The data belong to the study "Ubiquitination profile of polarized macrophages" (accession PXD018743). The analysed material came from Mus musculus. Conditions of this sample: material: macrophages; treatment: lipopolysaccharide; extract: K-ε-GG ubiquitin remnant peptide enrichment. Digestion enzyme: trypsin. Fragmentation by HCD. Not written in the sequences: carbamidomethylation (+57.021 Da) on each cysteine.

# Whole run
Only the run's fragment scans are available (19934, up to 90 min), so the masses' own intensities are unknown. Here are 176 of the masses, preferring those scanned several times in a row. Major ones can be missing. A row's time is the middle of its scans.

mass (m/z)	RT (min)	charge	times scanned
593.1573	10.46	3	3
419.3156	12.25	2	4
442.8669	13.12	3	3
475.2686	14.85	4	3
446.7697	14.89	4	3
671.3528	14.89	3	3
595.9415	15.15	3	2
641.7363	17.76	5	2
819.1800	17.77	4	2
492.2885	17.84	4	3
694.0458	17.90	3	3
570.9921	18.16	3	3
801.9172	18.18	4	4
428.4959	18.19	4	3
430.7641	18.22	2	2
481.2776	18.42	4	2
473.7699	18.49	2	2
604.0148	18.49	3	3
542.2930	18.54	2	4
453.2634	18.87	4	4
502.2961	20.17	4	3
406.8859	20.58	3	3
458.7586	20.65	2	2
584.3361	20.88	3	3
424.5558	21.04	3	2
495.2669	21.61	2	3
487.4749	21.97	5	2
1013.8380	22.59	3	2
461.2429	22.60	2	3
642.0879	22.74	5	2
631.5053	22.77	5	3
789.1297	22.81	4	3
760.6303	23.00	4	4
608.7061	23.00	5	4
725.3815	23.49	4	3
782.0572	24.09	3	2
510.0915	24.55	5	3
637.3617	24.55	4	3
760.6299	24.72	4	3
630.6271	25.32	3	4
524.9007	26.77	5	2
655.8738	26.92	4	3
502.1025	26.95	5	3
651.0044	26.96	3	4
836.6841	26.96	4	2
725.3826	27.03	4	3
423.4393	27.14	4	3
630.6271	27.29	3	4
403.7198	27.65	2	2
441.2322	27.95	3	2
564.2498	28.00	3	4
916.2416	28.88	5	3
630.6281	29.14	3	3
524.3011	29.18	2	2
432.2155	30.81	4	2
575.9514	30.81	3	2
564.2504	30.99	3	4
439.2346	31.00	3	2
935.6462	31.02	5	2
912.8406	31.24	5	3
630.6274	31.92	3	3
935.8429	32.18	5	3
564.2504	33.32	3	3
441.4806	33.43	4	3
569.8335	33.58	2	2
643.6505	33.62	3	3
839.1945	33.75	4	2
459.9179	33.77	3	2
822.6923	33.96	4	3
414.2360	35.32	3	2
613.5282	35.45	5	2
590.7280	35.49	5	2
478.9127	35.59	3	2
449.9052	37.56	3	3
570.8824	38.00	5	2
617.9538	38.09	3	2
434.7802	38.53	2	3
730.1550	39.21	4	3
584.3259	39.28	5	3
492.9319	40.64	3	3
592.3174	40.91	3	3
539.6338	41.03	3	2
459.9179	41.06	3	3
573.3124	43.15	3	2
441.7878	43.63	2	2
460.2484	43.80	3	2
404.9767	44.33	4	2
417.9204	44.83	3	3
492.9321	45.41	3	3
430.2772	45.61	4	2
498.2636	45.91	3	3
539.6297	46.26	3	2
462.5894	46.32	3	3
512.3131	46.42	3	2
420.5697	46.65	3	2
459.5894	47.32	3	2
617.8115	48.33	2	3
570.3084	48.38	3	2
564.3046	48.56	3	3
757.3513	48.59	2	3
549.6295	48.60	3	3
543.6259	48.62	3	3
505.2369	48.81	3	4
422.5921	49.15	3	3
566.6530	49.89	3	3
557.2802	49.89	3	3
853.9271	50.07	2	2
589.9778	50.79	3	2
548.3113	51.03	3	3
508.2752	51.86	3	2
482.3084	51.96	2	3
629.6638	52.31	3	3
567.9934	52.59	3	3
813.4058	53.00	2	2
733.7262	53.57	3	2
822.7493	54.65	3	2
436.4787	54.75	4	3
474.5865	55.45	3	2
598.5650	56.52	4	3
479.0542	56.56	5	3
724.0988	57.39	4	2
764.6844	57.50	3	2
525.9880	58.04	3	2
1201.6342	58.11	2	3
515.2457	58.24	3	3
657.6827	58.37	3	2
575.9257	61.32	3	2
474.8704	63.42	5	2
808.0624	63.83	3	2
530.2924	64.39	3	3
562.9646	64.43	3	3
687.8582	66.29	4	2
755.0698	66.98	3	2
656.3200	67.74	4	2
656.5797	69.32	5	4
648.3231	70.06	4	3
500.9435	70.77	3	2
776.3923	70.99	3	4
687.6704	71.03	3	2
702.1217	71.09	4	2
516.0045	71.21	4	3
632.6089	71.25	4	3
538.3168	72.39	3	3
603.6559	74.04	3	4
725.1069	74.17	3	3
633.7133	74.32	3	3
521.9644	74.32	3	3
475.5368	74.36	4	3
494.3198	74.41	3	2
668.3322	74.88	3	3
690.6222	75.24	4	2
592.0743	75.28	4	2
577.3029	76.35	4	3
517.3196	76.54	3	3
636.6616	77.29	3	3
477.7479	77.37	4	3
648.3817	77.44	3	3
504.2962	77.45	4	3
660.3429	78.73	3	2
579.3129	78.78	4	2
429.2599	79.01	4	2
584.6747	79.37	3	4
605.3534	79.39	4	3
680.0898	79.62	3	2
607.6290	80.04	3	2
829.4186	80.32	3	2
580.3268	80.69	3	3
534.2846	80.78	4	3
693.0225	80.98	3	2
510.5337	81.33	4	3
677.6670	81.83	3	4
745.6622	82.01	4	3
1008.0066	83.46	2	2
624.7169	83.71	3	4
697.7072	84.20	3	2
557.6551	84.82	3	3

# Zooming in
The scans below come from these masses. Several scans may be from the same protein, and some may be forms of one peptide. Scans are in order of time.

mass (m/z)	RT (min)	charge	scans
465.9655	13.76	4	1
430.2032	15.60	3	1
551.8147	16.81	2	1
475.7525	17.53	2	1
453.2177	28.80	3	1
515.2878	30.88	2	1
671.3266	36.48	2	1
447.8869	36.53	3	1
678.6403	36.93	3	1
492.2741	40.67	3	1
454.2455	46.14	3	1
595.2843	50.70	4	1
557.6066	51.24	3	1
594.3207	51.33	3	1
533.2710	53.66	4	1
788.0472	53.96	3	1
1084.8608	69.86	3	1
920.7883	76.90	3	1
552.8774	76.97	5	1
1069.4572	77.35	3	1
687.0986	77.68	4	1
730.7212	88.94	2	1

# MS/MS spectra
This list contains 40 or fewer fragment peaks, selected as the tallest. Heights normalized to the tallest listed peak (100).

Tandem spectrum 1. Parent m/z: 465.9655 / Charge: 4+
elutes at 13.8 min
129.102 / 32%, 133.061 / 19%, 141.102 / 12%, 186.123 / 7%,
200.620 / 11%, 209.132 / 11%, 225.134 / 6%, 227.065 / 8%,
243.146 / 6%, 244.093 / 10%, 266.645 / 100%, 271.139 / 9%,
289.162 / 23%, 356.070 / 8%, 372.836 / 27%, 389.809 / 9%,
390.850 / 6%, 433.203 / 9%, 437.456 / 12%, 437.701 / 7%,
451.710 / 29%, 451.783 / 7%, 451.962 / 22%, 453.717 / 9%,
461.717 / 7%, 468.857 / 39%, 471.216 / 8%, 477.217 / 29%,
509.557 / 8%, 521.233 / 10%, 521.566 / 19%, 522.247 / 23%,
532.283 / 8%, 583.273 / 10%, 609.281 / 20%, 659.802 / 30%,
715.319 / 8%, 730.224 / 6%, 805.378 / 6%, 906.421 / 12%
Peak labels: 200.620: y3-NH3++, 209.132: y3++, 243.146: internal KN, 244.093: internal DQ, 266.645: y4++, 289.162: y2+, 451.710: y15++++, 451.962: y15++++ isotope, 453.717: y8++, 521.233: y14+++, 521.566: y14+++ isotope, 522.247: y9++, 532.283: y4+, 609.281: y11++, 659.802: y12++, 715.319: y13-NH3++, 805.378: y7+, 906.421: y8+
ID: GK[GG]DQTSSHTSADDKNR
Confidence: confident, 99%

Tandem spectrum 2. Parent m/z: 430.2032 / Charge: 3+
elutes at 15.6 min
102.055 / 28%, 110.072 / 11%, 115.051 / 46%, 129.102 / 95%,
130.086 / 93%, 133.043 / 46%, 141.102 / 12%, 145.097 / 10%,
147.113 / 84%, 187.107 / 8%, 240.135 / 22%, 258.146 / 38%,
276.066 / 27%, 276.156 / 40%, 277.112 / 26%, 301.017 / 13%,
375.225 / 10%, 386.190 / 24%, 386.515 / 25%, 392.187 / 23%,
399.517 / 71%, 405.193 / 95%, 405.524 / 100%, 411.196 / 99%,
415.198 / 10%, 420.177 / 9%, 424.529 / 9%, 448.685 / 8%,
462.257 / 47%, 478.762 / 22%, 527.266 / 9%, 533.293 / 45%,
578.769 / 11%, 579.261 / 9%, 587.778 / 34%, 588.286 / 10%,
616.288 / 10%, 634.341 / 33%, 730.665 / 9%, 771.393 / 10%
Peak labels: 102.055: Imm-E, 110.072: Imm-H, 129.102: y1-H2O+, 130.086: y1-NH3+, 133.043: a1+, 147.113: y1+, 258.146: y2-H2O+, 276.066: b2+, 276.156: y2+, 375.225: y3+, 424.529: precursor-NH3+++, 448.685: b7-H2O++, 462.257: y4+, 533.293: y5+, 634.341: y6+
ID: CDK[GG]HTASVEK
Confidence: confident, 99%

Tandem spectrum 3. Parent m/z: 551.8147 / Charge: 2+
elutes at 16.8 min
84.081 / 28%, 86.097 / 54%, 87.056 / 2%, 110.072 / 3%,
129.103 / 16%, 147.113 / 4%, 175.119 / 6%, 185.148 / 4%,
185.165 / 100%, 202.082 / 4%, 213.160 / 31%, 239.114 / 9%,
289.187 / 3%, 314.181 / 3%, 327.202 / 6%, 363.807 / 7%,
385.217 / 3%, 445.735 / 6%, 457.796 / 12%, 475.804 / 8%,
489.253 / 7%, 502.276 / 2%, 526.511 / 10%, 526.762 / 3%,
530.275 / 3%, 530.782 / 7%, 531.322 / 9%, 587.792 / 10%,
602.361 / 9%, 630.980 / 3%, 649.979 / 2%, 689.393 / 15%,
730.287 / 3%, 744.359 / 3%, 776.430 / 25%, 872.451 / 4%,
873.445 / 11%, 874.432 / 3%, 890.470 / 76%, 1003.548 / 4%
Peak labels: 84.081: Imm-K-NH3, 86.097: Imm-L/I, 87.056: Imm-N, 129.103: y1-H2O+, 147.113: y1+, 185.165: a2+, 202.082: internal NS, 213.160: b2+, 289.187: y3+, 314.181: internal AK[GG], 327.202: b3+, 385.217: internal AK[GG]A, 445.735: y8++, 502.276: y9++, 531.322: y4+, 602.361: y5+, 689.393: y6+, 776.430: y7+, 872.451: y8-H2O+, 873.445: y8-NH3+, 890.470: y8+, 1003.548: y9+
ID: VINSSAK[GG]AAK
Confidence: confident, 99%

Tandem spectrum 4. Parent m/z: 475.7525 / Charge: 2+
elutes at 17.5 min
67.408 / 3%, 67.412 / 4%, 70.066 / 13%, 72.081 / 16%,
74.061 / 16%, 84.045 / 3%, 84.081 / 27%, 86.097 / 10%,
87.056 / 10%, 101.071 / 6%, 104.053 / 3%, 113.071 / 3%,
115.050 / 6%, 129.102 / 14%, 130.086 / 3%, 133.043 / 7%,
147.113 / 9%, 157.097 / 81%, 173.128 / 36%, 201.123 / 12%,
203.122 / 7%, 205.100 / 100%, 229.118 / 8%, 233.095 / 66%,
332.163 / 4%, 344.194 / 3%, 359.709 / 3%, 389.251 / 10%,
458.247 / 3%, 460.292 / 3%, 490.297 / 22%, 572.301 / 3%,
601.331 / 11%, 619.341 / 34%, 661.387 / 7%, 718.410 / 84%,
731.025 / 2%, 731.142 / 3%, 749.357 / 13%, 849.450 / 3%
Peak labels: 72.081: Imm-V, 74.061: a1+, 84.045: Imm-E-H2O, 84.081: Imm-K-NH3, 104.053: Imm-M, 129.102: y1-H2O+, 130.086: y1-NH3+, 147.113: y1+, 201.123: internal VE-CO, 205.100: a2+, 229.118: internal VE, 233.095: b2+, 332.163: b3+, 344.194: internal TK[GG], 359.709: y5++, 389.251: y2+, 490.297: y3+, 572.301: internal VETK[GG], 601.331: y4-H2O+, 619.341: y4+, 718.410: y5+, 849.450: y6+
ID: TMVETK[GG]K
Confidence: confident, 99%

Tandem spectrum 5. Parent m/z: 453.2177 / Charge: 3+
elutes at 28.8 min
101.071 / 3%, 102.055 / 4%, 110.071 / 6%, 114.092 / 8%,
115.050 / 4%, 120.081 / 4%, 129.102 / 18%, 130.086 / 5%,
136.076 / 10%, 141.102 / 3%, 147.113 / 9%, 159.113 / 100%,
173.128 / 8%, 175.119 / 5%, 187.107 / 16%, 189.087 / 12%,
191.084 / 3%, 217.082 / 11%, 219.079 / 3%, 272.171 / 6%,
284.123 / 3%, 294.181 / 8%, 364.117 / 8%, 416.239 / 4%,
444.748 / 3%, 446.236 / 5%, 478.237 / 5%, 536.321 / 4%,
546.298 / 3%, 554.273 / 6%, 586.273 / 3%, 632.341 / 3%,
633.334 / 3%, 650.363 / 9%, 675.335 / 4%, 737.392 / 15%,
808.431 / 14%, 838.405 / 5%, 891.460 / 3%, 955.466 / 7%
Peak labels: 102.055: Imm-E, 120.081: Imm-F, 129.102: y1-H2O+, 130.086: y1-NH3+, 147.113: y1+, 159.113: a2+, 187.107: b2+, 189.087: internal SE-CO, 191.084: internal M[Oxidation]A-CO, 217.082: internal SE, 219.079: internal M[Oxidation]A, 294.181: y2+, 364.117: internal SEM[Oxidation], 446.236: y7-CH4SO++, 478.237: y7++, 536.321: y3+, 554.273: y9-CH4SO++, 586.273: y9++, 633.334: y4-NH3+, 650.363: y4+, 737.392: y5+, 808.431: y6+, 955.466: y7+
ID: SVSEM[Oxidation]ASNK[GG]FK
Confidence: confident, 99%

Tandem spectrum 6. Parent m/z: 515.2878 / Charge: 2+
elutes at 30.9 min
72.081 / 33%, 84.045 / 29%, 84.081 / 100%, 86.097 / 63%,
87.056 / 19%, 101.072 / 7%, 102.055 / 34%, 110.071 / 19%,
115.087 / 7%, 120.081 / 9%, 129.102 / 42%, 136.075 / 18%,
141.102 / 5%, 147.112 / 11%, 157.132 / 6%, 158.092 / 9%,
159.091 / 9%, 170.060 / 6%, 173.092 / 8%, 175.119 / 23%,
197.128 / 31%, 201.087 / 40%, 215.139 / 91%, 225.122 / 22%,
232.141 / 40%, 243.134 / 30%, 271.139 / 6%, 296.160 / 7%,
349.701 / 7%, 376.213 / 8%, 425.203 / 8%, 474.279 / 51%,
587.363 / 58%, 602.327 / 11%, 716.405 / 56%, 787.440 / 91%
Peak labels: 84.045: Imm-E-H2O, 86.097: Imm-L/I, 102.055: a1+, 158.092: y1-NH3+, 173.092: internal AE-CO, 175.119: y1+, 201.087: internal AE, 215.139: a2+, 225.122: b2-H2O+, 232.141: y2+, 243.134: b2+, 296.160: b3-H2O+, 349.701: y5-H2O++, 425.203: b4-H2O+, 474.279: y3+, 587.363: y4+, 716.405: y5+, 787.440: y6+
ID: ELAELK[GG]GR
Confidence: confident, 99%

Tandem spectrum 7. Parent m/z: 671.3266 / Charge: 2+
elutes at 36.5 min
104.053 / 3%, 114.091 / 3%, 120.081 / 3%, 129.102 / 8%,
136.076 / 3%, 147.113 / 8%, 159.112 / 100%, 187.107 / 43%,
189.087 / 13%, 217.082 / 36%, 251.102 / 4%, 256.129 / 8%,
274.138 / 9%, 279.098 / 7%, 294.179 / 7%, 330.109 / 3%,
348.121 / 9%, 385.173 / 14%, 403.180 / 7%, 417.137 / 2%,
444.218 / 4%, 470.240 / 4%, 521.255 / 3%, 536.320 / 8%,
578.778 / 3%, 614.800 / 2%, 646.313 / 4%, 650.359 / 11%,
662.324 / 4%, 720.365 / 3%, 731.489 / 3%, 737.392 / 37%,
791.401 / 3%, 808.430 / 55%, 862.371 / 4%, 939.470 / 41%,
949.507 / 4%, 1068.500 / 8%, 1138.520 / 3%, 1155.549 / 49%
Against scan 5, the neutral mass is about 15.99 Da lighter. The peaks in common include scan 5's b2+, y1+, y2+, y3+, y4+, y5+ and y6+. Shifted by that mass, divided by the ion's charge: scan 5's y7+ to 939.470, y7++ to 470.240.
Peak labels: 104.053: Imm-M, 120.081: Imm-F, 129.102: y1-H2O+, 147.113: y1+, 159.112: a2+, 187.107: b2+, 189.087: internal SE-CO, 217.082: internal SE, 256.129: b3-H2O+, 274.138: b3+, 294.179: y2+, 330.109: internal SEM-H2O, 348.121: internal SEM, 385.173: b4-H2O+, 403.180: b4+, 444.218: internal SNK[GG], 470.240: y7++, 536.320: y3+, 650.359: y4+, 662.324: precursor-H2O++, 720.365: y5-NH3+, 737.392: y5+, 791.401: y6-NH3+, 808.430: y6+, 939.470: y7+, 1068.500: y8+, 1138.520: y9-NH3+, 1155.549: y9+
ID: SVSEMASNK[GG]FK
Confidence: confident, 99%

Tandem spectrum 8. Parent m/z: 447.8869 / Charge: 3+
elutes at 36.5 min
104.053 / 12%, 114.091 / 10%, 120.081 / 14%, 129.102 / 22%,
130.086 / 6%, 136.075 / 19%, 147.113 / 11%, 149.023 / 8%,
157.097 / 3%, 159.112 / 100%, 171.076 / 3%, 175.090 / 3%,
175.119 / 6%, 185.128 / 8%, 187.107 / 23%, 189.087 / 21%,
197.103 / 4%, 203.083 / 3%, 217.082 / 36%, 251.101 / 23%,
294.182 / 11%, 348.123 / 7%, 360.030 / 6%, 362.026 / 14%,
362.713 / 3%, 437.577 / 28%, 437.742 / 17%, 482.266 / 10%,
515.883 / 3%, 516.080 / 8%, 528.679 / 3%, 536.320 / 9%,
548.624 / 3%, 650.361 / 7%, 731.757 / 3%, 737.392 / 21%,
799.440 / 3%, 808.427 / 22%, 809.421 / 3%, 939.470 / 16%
The same neutral mass as scan 7, at another charge and at about the same time. Recurring here: that scan's b2+, y1+, y2+, y3+, y4+, y5+, y6+ and y7+.
Peak labels: 104.053: Imm-M, 120.081: Imm-F, 129.102: y1-H2O+, 130.086: y1-NH3+, 147.113: y1+, 159.112: a2+, 175.090: internal MA-CO, 187.107: b2+, 189.087: internal SE-CO, 203.083: internal MA, 217.082: internal SE, 294.182: y2+, 348.123: internal SEM, 536.320: y3+, 650.361: y4+, 737.392: y5+, 808.427: y6+, 939.470: y7+
ID: SVSEMASNK[GG]FK
Confidence: confident, 99%

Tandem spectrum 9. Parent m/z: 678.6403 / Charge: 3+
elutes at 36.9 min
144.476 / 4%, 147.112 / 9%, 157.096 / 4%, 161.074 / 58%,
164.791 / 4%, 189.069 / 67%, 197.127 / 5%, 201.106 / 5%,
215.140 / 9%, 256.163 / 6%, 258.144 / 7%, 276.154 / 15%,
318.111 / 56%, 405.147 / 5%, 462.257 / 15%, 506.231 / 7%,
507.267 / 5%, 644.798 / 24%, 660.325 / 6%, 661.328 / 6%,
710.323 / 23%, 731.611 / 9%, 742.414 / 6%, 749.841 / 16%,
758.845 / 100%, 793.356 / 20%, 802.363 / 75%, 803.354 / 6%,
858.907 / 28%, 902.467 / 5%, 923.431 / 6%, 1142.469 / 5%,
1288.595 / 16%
Compared with scan 2, this peptide measures about 745.31 Da heavier. Recurring here: scan 2's y1+, y2+ and y4+.
Peak labels: 147.112: y1+, 161.074: a2+, 189.069: b2+, 258.144: y2-H2O+, 276.154: y2+, 318.111: b3+, 462.257: y4+, 507.267: y8++, 644.798: y10++, 710.323: y11++, 749.841: y12-H2O++, 758.845: y12++, 793.356: y13-H2O++, 802.363: y13++, 858.907: y14++, 923.431: y15++, 1288.595: y10+
ID: GMEISPMCDK[GG]HTASVEK
Confidence: confident, 99%

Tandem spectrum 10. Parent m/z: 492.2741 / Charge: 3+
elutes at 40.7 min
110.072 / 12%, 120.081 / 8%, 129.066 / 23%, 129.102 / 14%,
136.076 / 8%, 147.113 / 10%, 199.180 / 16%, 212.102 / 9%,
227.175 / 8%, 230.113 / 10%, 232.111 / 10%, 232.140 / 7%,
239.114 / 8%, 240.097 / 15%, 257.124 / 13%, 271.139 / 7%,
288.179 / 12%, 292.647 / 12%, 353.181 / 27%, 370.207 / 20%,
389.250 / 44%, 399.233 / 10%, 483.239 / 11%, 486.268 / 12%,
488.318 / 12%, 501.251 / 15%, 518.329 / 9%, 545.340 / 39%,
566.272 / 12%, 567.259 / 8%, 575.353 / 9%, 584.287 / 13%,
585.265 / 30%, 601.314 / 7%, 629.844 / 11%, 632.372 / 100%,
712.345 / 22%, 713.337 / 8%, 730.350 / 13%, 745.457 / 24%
Peak labels: 129.102: y1-H2O+, 147.113: y1+, 212.102: internal TQ-H2O, 230.113: internal TQ, 239.114: b2-H2O+, 240.097: b2-NH3+, 257.124: b2+, 353.181: b3-NH3+, 370.207: b3+, 389.250: y2+, 399.233: internal GVK[GG], 483.239: b4-H2O+, 486.268: precursor-H2O+++, 488.318: y3+, 501.251: b4+, 545.340: y4+, 584.287: b5-H2O+, 585.265: b5-NH3+, 632.372: y5+, 712.345: b6-H2O+, 730.350: b6+, 745.457: y6+
ID: QQLMTQISGVK[GG]K
Confidence: confident, 99%

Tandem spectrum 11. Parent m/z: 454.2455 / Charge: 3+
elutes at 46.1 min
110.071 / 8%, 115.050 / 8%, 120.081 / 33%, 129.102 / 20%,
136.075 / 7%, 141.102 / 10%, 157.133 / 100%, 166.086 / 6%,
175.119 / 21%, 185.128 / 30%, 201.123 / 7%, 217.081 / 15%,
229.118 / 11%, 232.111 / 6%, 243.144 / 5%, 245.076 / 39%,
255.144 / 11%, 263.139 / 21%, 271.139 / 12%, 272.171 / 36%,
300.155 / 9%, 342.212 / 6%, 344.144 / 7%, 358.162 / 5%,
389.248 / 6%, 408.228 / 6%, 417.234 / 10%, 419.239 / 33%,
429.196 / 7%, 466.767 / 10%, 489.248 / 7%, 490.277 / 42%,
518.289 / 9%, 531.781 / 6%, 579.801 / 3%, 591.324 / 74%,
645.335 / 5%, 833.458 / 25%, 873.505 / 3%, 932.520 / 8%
Peak labels: 120.081: Imm-F, 157.133: a2+, 175.119: y1+, 185.128: b2+, 201.123: internal LD-CO, 217.081: internal DE-CO, 229.118: internal LD, 245.076: internal DE, 255.144: y2-NH3+, 272.171: y2+, 300.155: b3+, 342.212: internal VK[GG], 344.144: internal DEV, 358.162: internal LDE, 408.228: y6-H2O++, 417.234: y6++, 419.239: y3+, 429.196: b4+, 466.767: y7++, 490.277: y4+, 579.801: y9-H2O++, 591.324: y5+, 833.458: y6+, 932.520: y7+
ID: ALDEVK[GG]TAFPR
Confidence: confident, 99%

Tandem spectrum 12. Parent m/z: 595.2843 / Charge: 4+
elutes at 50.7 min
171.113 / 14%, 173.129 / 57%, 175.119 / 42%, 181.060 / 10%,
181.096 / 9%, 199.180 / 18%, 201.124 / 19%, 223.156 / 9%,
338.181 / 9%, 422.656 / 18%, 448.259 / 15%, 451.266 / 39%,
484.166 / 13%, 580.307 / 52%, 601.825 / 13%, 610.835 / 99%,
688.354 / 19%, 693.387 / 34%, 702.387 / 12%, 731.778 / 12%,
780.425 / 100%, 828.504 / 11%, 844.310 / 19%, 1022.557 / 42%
Peak labels: 173.129: internal LS-CO, 175.119: y1+, 201.124: internal LS, 338.181: y2+, 422.656: b7++, 451.266: y3+, 580.307: y4+, 601.825: y9-H2O++, 610.835: y9++, 693.387: y5+, 780.425: y6+, 844.310: b7+, 1022.557: y7+
ID: NM[Oxidation]VHCADLSNPTK[GG]SLELYR
Confidence: confident, 99%

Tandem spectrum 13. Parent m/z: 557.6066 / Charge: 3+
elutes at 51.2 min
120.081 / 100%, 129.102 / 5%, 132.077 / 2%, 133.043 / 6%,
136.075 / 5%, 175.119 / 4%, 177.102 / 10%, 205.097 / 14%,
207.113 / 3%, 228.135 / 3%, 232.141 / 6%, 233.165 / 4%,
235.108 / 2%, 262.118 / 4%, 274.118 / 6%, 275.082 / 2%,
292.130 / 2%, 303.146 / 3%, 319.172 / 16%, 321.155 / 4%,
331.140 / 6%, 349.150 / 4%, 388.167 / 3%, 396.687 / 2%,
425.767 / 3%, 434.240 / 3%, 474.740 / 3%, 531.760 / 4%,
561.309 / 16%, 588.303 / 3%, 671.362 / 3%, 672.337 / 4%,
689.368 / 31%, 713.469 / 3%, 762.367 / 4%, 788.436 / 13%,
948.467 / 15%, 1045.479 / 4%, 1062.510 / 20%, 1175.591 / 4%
Peak labels: 120.081: Imm-F, 133.043: Imm-C(cam), 175.119: y1+, 177.102: a2+, 205.097: b2+, 207.113: internal SF-CO, 228.135: internal LN, 232.141: y2+, 235.108: internal SF, 262.118: b3+, 274.118: internal GSF-H2O, 275.082: internal NC, 292.130: internal GSF, 319.172: y3+, 321.155: a4+, 331.140: b4-H2O+, 349.150: b4+, 388.167: internal LNC, 474.740: y7++, 531.760: y8++, 561.309: y4+, 588.303: y9++, 671.362: y5-H2O+, 672.337: y5-NH3+, 689.368: y5+, 762.367: y13++, 788.436: y6+, 948.467: y7+, 1045.479: y8-NH3+, 1062.510: y8+, 1175.591: y9+
ID: FGGSFLNCVQK[GG]SGR
Confidence: confident, 99%

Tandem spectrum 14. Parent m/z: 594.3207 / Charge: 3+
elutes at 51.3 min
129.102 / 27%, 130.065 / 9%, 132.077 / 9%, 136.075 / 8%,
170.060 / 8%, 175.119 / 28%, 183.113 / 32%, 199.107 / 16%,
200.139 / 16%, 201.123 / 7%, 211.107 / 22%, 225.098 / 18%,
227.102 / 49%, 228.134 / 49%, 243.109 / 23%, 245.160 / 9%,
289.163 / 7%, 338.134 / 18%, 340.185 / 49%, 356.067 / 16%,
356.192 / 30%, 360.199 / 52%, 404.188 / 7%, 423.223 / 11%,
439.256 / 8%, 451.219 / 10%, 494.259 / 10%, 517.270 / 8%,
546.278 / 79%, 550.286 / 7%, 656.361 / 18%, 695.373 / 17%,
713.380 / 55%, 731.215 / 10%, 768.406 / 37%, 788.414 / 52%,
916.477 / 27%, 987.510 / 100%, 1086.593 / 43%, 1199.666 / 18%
Peak labels: 175.119: y1+, 199.107: internal PE-CO, 200.139: a2+, 211.107: b2-NH3+, 227.102: internal PE, 228.134: b2+, 243.109: internal NQ, 340.185: internal PEL, 356.192: b3+, 360.199: y3+, 439.256: internal PELV, 494.259: y7++, 546.278: y4+, 695.373: b6+, 713.380: y11++, 768.406: y12-H2O++, 788.414: y5+, 916.477: y6+, 987.510: y7+, 1199.666: y9+
ID: LNQPELVAQK[GG]WGQR
Confidence: confident, 99%

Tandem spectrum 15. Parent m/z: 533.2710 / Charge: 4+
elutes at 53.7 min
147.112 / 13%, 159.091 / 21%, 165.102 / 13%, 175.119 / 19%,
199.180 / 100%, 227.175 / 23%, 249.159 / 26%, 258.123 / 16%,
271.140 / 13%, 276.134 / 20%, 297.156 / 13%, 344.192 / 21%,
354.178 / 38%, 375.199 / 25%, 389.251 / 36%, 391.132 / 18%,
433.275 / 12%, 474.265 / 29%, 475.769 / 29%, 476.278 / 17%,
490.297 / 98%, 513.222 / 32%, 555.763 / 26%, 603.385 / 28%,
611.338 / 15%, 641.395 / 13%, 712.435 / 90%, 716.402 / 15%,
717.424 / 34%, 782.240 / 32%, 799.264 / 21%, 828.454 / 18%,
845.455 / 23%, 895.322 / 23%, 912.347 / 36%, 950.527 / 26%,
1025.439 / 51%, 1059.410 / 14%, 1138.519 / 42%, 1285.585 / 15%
Peak labels: 147.112: y1+, 199.180: a2+, 227.175: b2+, 276.134: internal FQ, 344.192: internal TK[GG], 389.251: y2+, 490.297: y3+, 513.222: b8++, 603.385: y4+, 717.424: y5+, 828.454: y6-NH3+, 1025.439: b8+, 1138.519: b9+, 1285.585: b10+
ID: LLQEEHCDIFQNLTK[GG]K
Confidence: confident, 98%

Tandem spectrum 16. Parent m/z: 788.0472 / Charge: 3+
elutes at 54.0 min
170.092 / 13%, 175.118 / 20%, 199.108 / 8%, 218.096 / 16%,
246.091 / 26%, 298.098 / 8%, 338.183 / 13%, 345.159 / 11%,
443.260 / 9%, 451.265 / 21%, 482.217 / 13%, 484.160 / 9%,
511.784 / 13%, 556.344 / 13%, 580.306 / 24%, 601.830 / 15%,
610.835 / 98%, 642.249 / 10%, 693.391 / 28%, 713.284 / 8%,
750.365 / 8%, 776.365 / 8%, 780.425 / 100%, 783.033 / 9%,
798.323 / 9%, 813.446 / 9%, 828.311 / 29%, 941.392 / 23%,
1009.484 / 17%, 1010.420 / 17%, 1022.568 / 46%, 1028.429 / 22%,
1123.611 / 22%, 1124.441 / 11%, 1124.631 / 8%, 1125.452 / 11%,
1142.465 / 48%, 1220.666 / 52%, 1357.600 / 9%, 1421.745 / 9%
Compared with scan 12, the neutral mass is about 15.99 Da lighter. Shared peaks include that scan's y1+, y2+, y3+, y4+, y5+, y6+, y7+ and y9++. Shifted by that mass: that scan's b7+ to 828.311.
Peak labels: 175.118: y1+, 199.108: internal PT, 218.096: a2+, 246.091: b2+, 298.098: internal HC, 338.183: y2+, 345.159: b3+, 443.260: internal K[GG]SL, 451.265: y3+, 482.217: b4+, 484.160: internal HCAD, 511.784: y7++, 580.306: y4+, 601.830: y9-H2O++, 610.835: y9++, 642.249: b5+, 693.391: y5+, 713.284: b6+, 780.425: y6+, 828.311: b7+, 941.392: b8+, 1009.484: y16++, 1010.420: b9-H2O+, 1022.568: y7+, 1028.429: b9+, 1123.611: y8+, 1125.452: b10-NH3+, 1142.465: b10+, 1220.666: y9+, 1421.745: y11+
ID: NMVHCADLSNPTK[GG]SLELYR
Confidence: confident, 99%

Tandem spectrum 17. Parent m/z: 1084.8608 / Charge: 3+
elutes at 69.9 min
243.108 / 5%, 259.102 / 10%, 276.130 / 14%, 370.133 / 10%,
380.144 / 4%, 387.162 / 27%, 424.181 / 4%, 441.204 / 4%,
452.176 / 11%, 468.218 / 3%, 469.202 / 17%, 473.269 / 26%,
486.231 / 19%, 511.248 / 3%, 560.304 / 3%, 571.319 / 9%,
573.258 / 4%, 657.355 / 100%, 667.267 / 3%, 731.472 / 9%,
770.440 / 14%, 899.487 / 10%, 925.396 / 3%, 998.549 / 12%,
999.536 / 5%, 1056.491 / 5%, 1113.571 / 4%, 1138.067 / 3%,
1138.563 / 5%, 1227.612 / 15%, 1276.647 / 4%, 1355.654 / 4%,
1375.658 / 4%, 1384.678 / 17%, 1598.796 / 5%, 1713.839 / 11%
Peak labels: 243.108: internal NQ, 259.102: b3+, 370.133: b4-NH3+, 380.144: internal SEY, 387.162: b4+, 468.218: b5-H2O+, 469.202: b5-NH3+, 473.269: y4+, 486.231: b5+, 511.248: internal PSPTQ, 560.304: y5+, 573.258: b6+, 657.355: y6+, 770.440: y7+, 899.487: y8+, 998.549: y9+, 1113.571: y10+, 1138.067: y19++, 1138.563: y19++ isotope, 1227.612: y11+, 1355.654: y12+, 1375.658: y23-NH3++
ID: SGNQVSEYISNTFLDK[GG]QNDVEIPSPTQK
Confidence: confident, 99%

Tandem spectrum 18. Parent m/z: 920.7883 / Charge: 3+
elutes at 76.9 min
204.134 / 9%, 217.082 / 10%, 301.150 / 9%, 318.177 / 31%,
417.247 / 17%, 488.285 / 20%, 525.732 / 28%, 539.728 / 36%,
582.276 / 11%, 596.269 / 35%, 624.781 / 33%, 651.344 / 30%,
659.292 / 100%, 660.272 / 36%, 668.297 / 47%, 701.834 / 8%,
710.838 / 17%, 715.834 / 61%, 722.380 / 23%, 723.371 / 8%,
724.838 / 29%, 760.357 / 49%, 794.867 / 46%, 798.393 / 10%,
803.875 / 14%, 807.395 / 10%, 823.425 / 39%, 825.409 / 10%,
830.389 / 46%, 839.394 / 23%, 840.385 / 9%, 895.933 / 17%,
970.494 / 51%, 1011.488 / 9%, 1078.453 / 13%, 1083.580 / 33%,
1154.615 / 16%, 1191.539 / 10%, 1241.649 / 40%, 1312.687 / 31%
Peak labels: 204.134: y2+, 301.150: y3-NH3+, 318.177: y3+, 417.247: y4+, 488.285: y5+, 539.728: b9++, 596.269: b10++, 624.781: b11++, 651.344: y6+, 659.292: b12-H2O++, 660.272: b5+, 668.297: b12++, 715.834: b13-H2O++, 722.380: y7+, 724.838: b13++, 760.357: b14++, 794.867: b15-H2O++, 803.875: b15++, 823.425: y8+, 830.389: b16-H2O++, 839.394: b16++, 895.933: b17++, 970.494: y9+, 1078.453: b9+, 1083.580: y10+, 1154.615: y11+, 1191.539: b10+, 1241.649: y12+, 1312.687: y13+
ID: M[Oxidation]THHHPTGYLGSLASALFTAYAVNGK
Confidence: confident, 99%

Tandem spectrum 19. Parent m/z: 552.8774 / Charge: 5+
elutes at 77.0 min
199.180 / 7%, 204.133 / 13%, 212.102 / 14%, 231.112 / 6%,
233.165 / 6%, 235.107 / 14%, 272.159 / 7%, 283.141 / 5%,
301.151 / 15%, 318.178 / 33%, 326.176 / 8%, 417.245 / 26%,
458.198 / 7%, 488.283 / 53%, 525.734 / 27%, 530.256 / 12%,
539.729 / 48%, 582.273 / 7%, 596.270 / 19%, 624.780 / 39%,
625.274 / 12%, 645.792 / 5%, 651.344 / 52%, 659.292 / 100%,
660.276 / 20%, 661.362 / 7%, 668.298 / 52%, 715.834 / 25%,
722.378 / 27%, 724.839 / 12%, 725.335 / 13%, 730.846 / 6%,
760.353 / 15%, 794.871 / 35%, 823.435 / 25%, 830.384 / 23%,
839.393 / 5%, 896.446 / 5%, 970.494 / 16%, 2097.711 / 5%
The same neutral mass as scan 18, in a different charge state and at about the same time. Shared peaks include that scan's y2+, y3+, y4+, y5+, y6+, y7+, y8+ and y9+.
Peak labels: 204.133: y2+, 235.107: internal AY, 272.159: internal SLA, 301.151: y3-NH3+, 318.178: y3+, 326.176: y6++, 417.245: y4+, 458.198: b8++, 488.283: y5+, 539.729: b9++, 596.270: b10++, 624.780: b11++, 651.344: y6+, 659.292: b12-H2O++, 668.298: b12++, 715.834: b13-H2O++, 722.378: y7+, 724.839: b13++, 725.335: b13++ isotope, 760.353: b14++, 794.871: b15-H2O++, 823.435: y8+, 830.384: b16-H2O++, 839.393: b16++, 970.494: y9+
ID: M[Oxidation]THHHPTGYLGSLASALFTAYAVNGK
Confidence: confident, 99%

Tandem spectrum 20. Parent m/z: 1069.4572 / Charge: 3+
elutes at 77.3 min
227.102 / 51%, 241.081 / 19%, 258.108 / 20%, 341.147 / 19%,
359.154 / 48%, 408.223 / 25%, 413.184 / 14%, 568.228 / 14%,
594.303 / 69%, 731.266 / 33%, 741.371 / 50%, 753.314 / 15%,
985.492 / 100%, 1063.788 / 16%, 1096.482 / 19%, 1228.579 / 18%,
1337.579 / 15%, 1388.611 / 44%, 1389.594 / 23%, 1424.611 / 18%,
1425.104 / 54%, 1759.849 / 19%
Peak labels: 227.102: internal PE, 241.081: b2-NH3+, 258.108: b2+, 341.147: b3-H2O+, 359.154: b3+, 408.223: y3+, 413.184: internal PEW, 568.228: b5-NH3+, 594.303: y4+, 741.371: y5+, 753.314: b6-H2O+, 985.492: y7+, 1063.788: precursor-NH3+++, 1228.579: y9+, 1388.611: y10+, 1424.611: y21++, 1425.104: y21++ isotope
ID: QETPEWLDSDSCQK[GG]CDQPFFWNFK
Confidence: probable, 90%

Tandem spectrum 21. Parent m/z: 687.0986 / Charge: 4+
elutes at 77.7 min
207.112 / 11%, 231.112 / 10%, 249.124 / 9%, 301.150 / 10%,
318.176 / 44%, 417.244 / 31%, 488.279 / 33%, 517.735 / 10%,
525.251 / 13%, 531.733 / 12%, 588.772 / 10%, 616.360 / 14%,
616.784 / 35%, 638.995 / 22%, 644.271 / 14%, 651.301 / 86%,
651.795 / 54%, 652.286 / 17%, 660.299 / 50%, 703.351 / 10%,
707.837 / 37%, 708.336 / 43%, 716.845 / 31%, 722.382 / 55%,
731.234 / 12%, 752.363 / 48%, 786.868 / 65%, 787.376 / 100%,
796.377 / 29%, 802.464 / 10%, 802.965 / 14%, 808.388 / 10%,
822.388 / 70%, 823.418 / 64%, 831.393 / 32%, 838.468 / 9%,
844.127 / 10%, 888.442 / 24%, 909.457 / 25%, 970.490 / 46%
Peak labels: 231.112: internal FT-H2O, 249.124: internal FT, 301.150: y3-NH3+, 318.176: y3+, 417.244: y4+, 488.279: y5+, 531.733: b9++, 616.784: b11++, 644.271: b5+, 651.301: b12-H2O++, 660.299: b12++, 707.837: b13-H2O++, 708.336: b13-H2O++ isotope, 716.845: b13++, 722.382: y7+, 752.363: b14++, 786.868: b15-H2O++, 787.376: b15-H2O++ isotope, 822.388: b16-H2O++, 823.418: y8+, 831.393: b16++, 970.490: y9+
ID: MTHHHPTGYLGSLASALFTAYAVNGK via the M+1 peak
Confidence: confident, 99%

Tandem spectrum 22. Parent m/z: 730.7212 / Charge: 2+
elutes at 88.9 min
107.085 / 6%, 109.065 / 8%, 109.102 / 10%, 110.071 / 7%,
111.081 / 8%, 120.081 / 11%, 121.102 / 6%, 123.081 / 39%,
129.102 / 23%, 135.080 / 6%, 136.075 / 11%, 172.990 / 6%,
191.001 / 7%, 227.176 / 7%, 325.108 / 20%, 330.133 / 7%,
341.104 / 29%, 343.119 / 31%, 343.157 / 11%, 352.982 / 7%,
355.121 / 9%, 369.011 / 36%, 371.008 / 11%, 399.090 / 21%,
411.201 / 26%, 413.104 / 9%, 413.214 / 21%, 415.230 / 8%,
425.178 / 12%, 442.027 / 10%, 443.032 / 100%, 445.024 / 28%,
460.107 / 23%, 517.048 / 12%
Peak labels: no ion series assigned
ID: none found

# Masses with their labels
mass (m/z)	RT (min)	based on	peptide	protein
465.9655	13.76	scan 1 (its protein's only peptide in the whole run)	GK[GG]DQTSSHTSADDKNR	Glyr1 (rests on one peptide)
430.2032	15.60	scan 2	CDK[GG]HTASVEK	Pde4b
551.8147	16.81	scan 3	VINSSAK[GG]AAK	Gabpa
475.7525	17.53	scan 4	TMVETK[GG]K	Pde4b (or a close relative)
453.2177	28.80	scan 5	SVSEM[Oxidation]ASNK[GG]FK	Pde4b
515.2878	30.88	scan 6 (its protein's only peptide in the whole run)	ELAELK[GG]GR	Dhx37 (rests on one peptide)
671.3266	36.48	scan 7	SVSEMASNK[GG]FK	Pde4b
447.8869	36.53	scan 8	SVSEMASNK[GG]FK	Pde4b
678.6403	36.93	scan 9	GMEISPMCDK[GG]HTASVEK	Pde4b
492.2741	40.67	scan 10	QQLMTQISGVK[GG]K	Pde4b
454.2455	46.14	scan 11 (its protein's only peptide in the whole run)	ALDEVK[GG]TAFPR	Bid (rests on one peptide)
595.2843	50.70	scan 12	NM[Oxidation]VHCADLSNPTK[GG]SLELYR	Pde4b
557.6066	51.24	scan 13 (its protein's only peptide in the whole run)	FGGSFLNCVQK[GG]SGR	QNG1 (rests on one peptide)
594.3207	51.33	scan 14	LNQPELVAQK[GG]WGQR	Gabpa
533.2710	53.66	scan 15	LLQEEHCDIFQNLTK[GG]K	Pde4b
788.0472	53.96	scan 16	NMVHCADLSNPTK[GG]SLELYR	Pde4b
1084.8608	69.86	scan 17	SGNQVSEYISNTFLDK[GG]QNDVEIPSPTQK	Pde4b
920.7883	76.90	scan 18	M[Oxidation]THHHPTGYLGSLASALFTAYAVNGK	Adprh
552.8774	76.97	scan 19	M[Oxidation]THHHPTGYLGSLASALFTAYAVNGK	Adprh
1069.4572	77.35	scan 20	QETPEWLDSDSCQK[GG]CDQPFFWNFK	Wdfy2
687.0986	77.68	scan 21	MTHHHPTGYLGSLASALFTAYAVNGK via the M+1 peak	Adprh
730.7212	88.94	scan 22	no label	-

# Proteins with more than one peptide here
- Scans 2, 4, 5, 7, 8, 9, 10, 12, 15, 16 and 17: 8 peptides of Phosphodiesterase (Pde4b, B1AWC9). These scans cover residues 241-251, 267-294, 302-313, 486-501, 531-537, 558-576 and 597-613 of its 736 residues. 1 of the peptides could also come from a close relative.
- Scans 3 and 14: 2 peptides of GA-binding protein alpha chain (Gabpa, Q00422). These scans cover residues 286-295 and 350-363 of its 454 residues.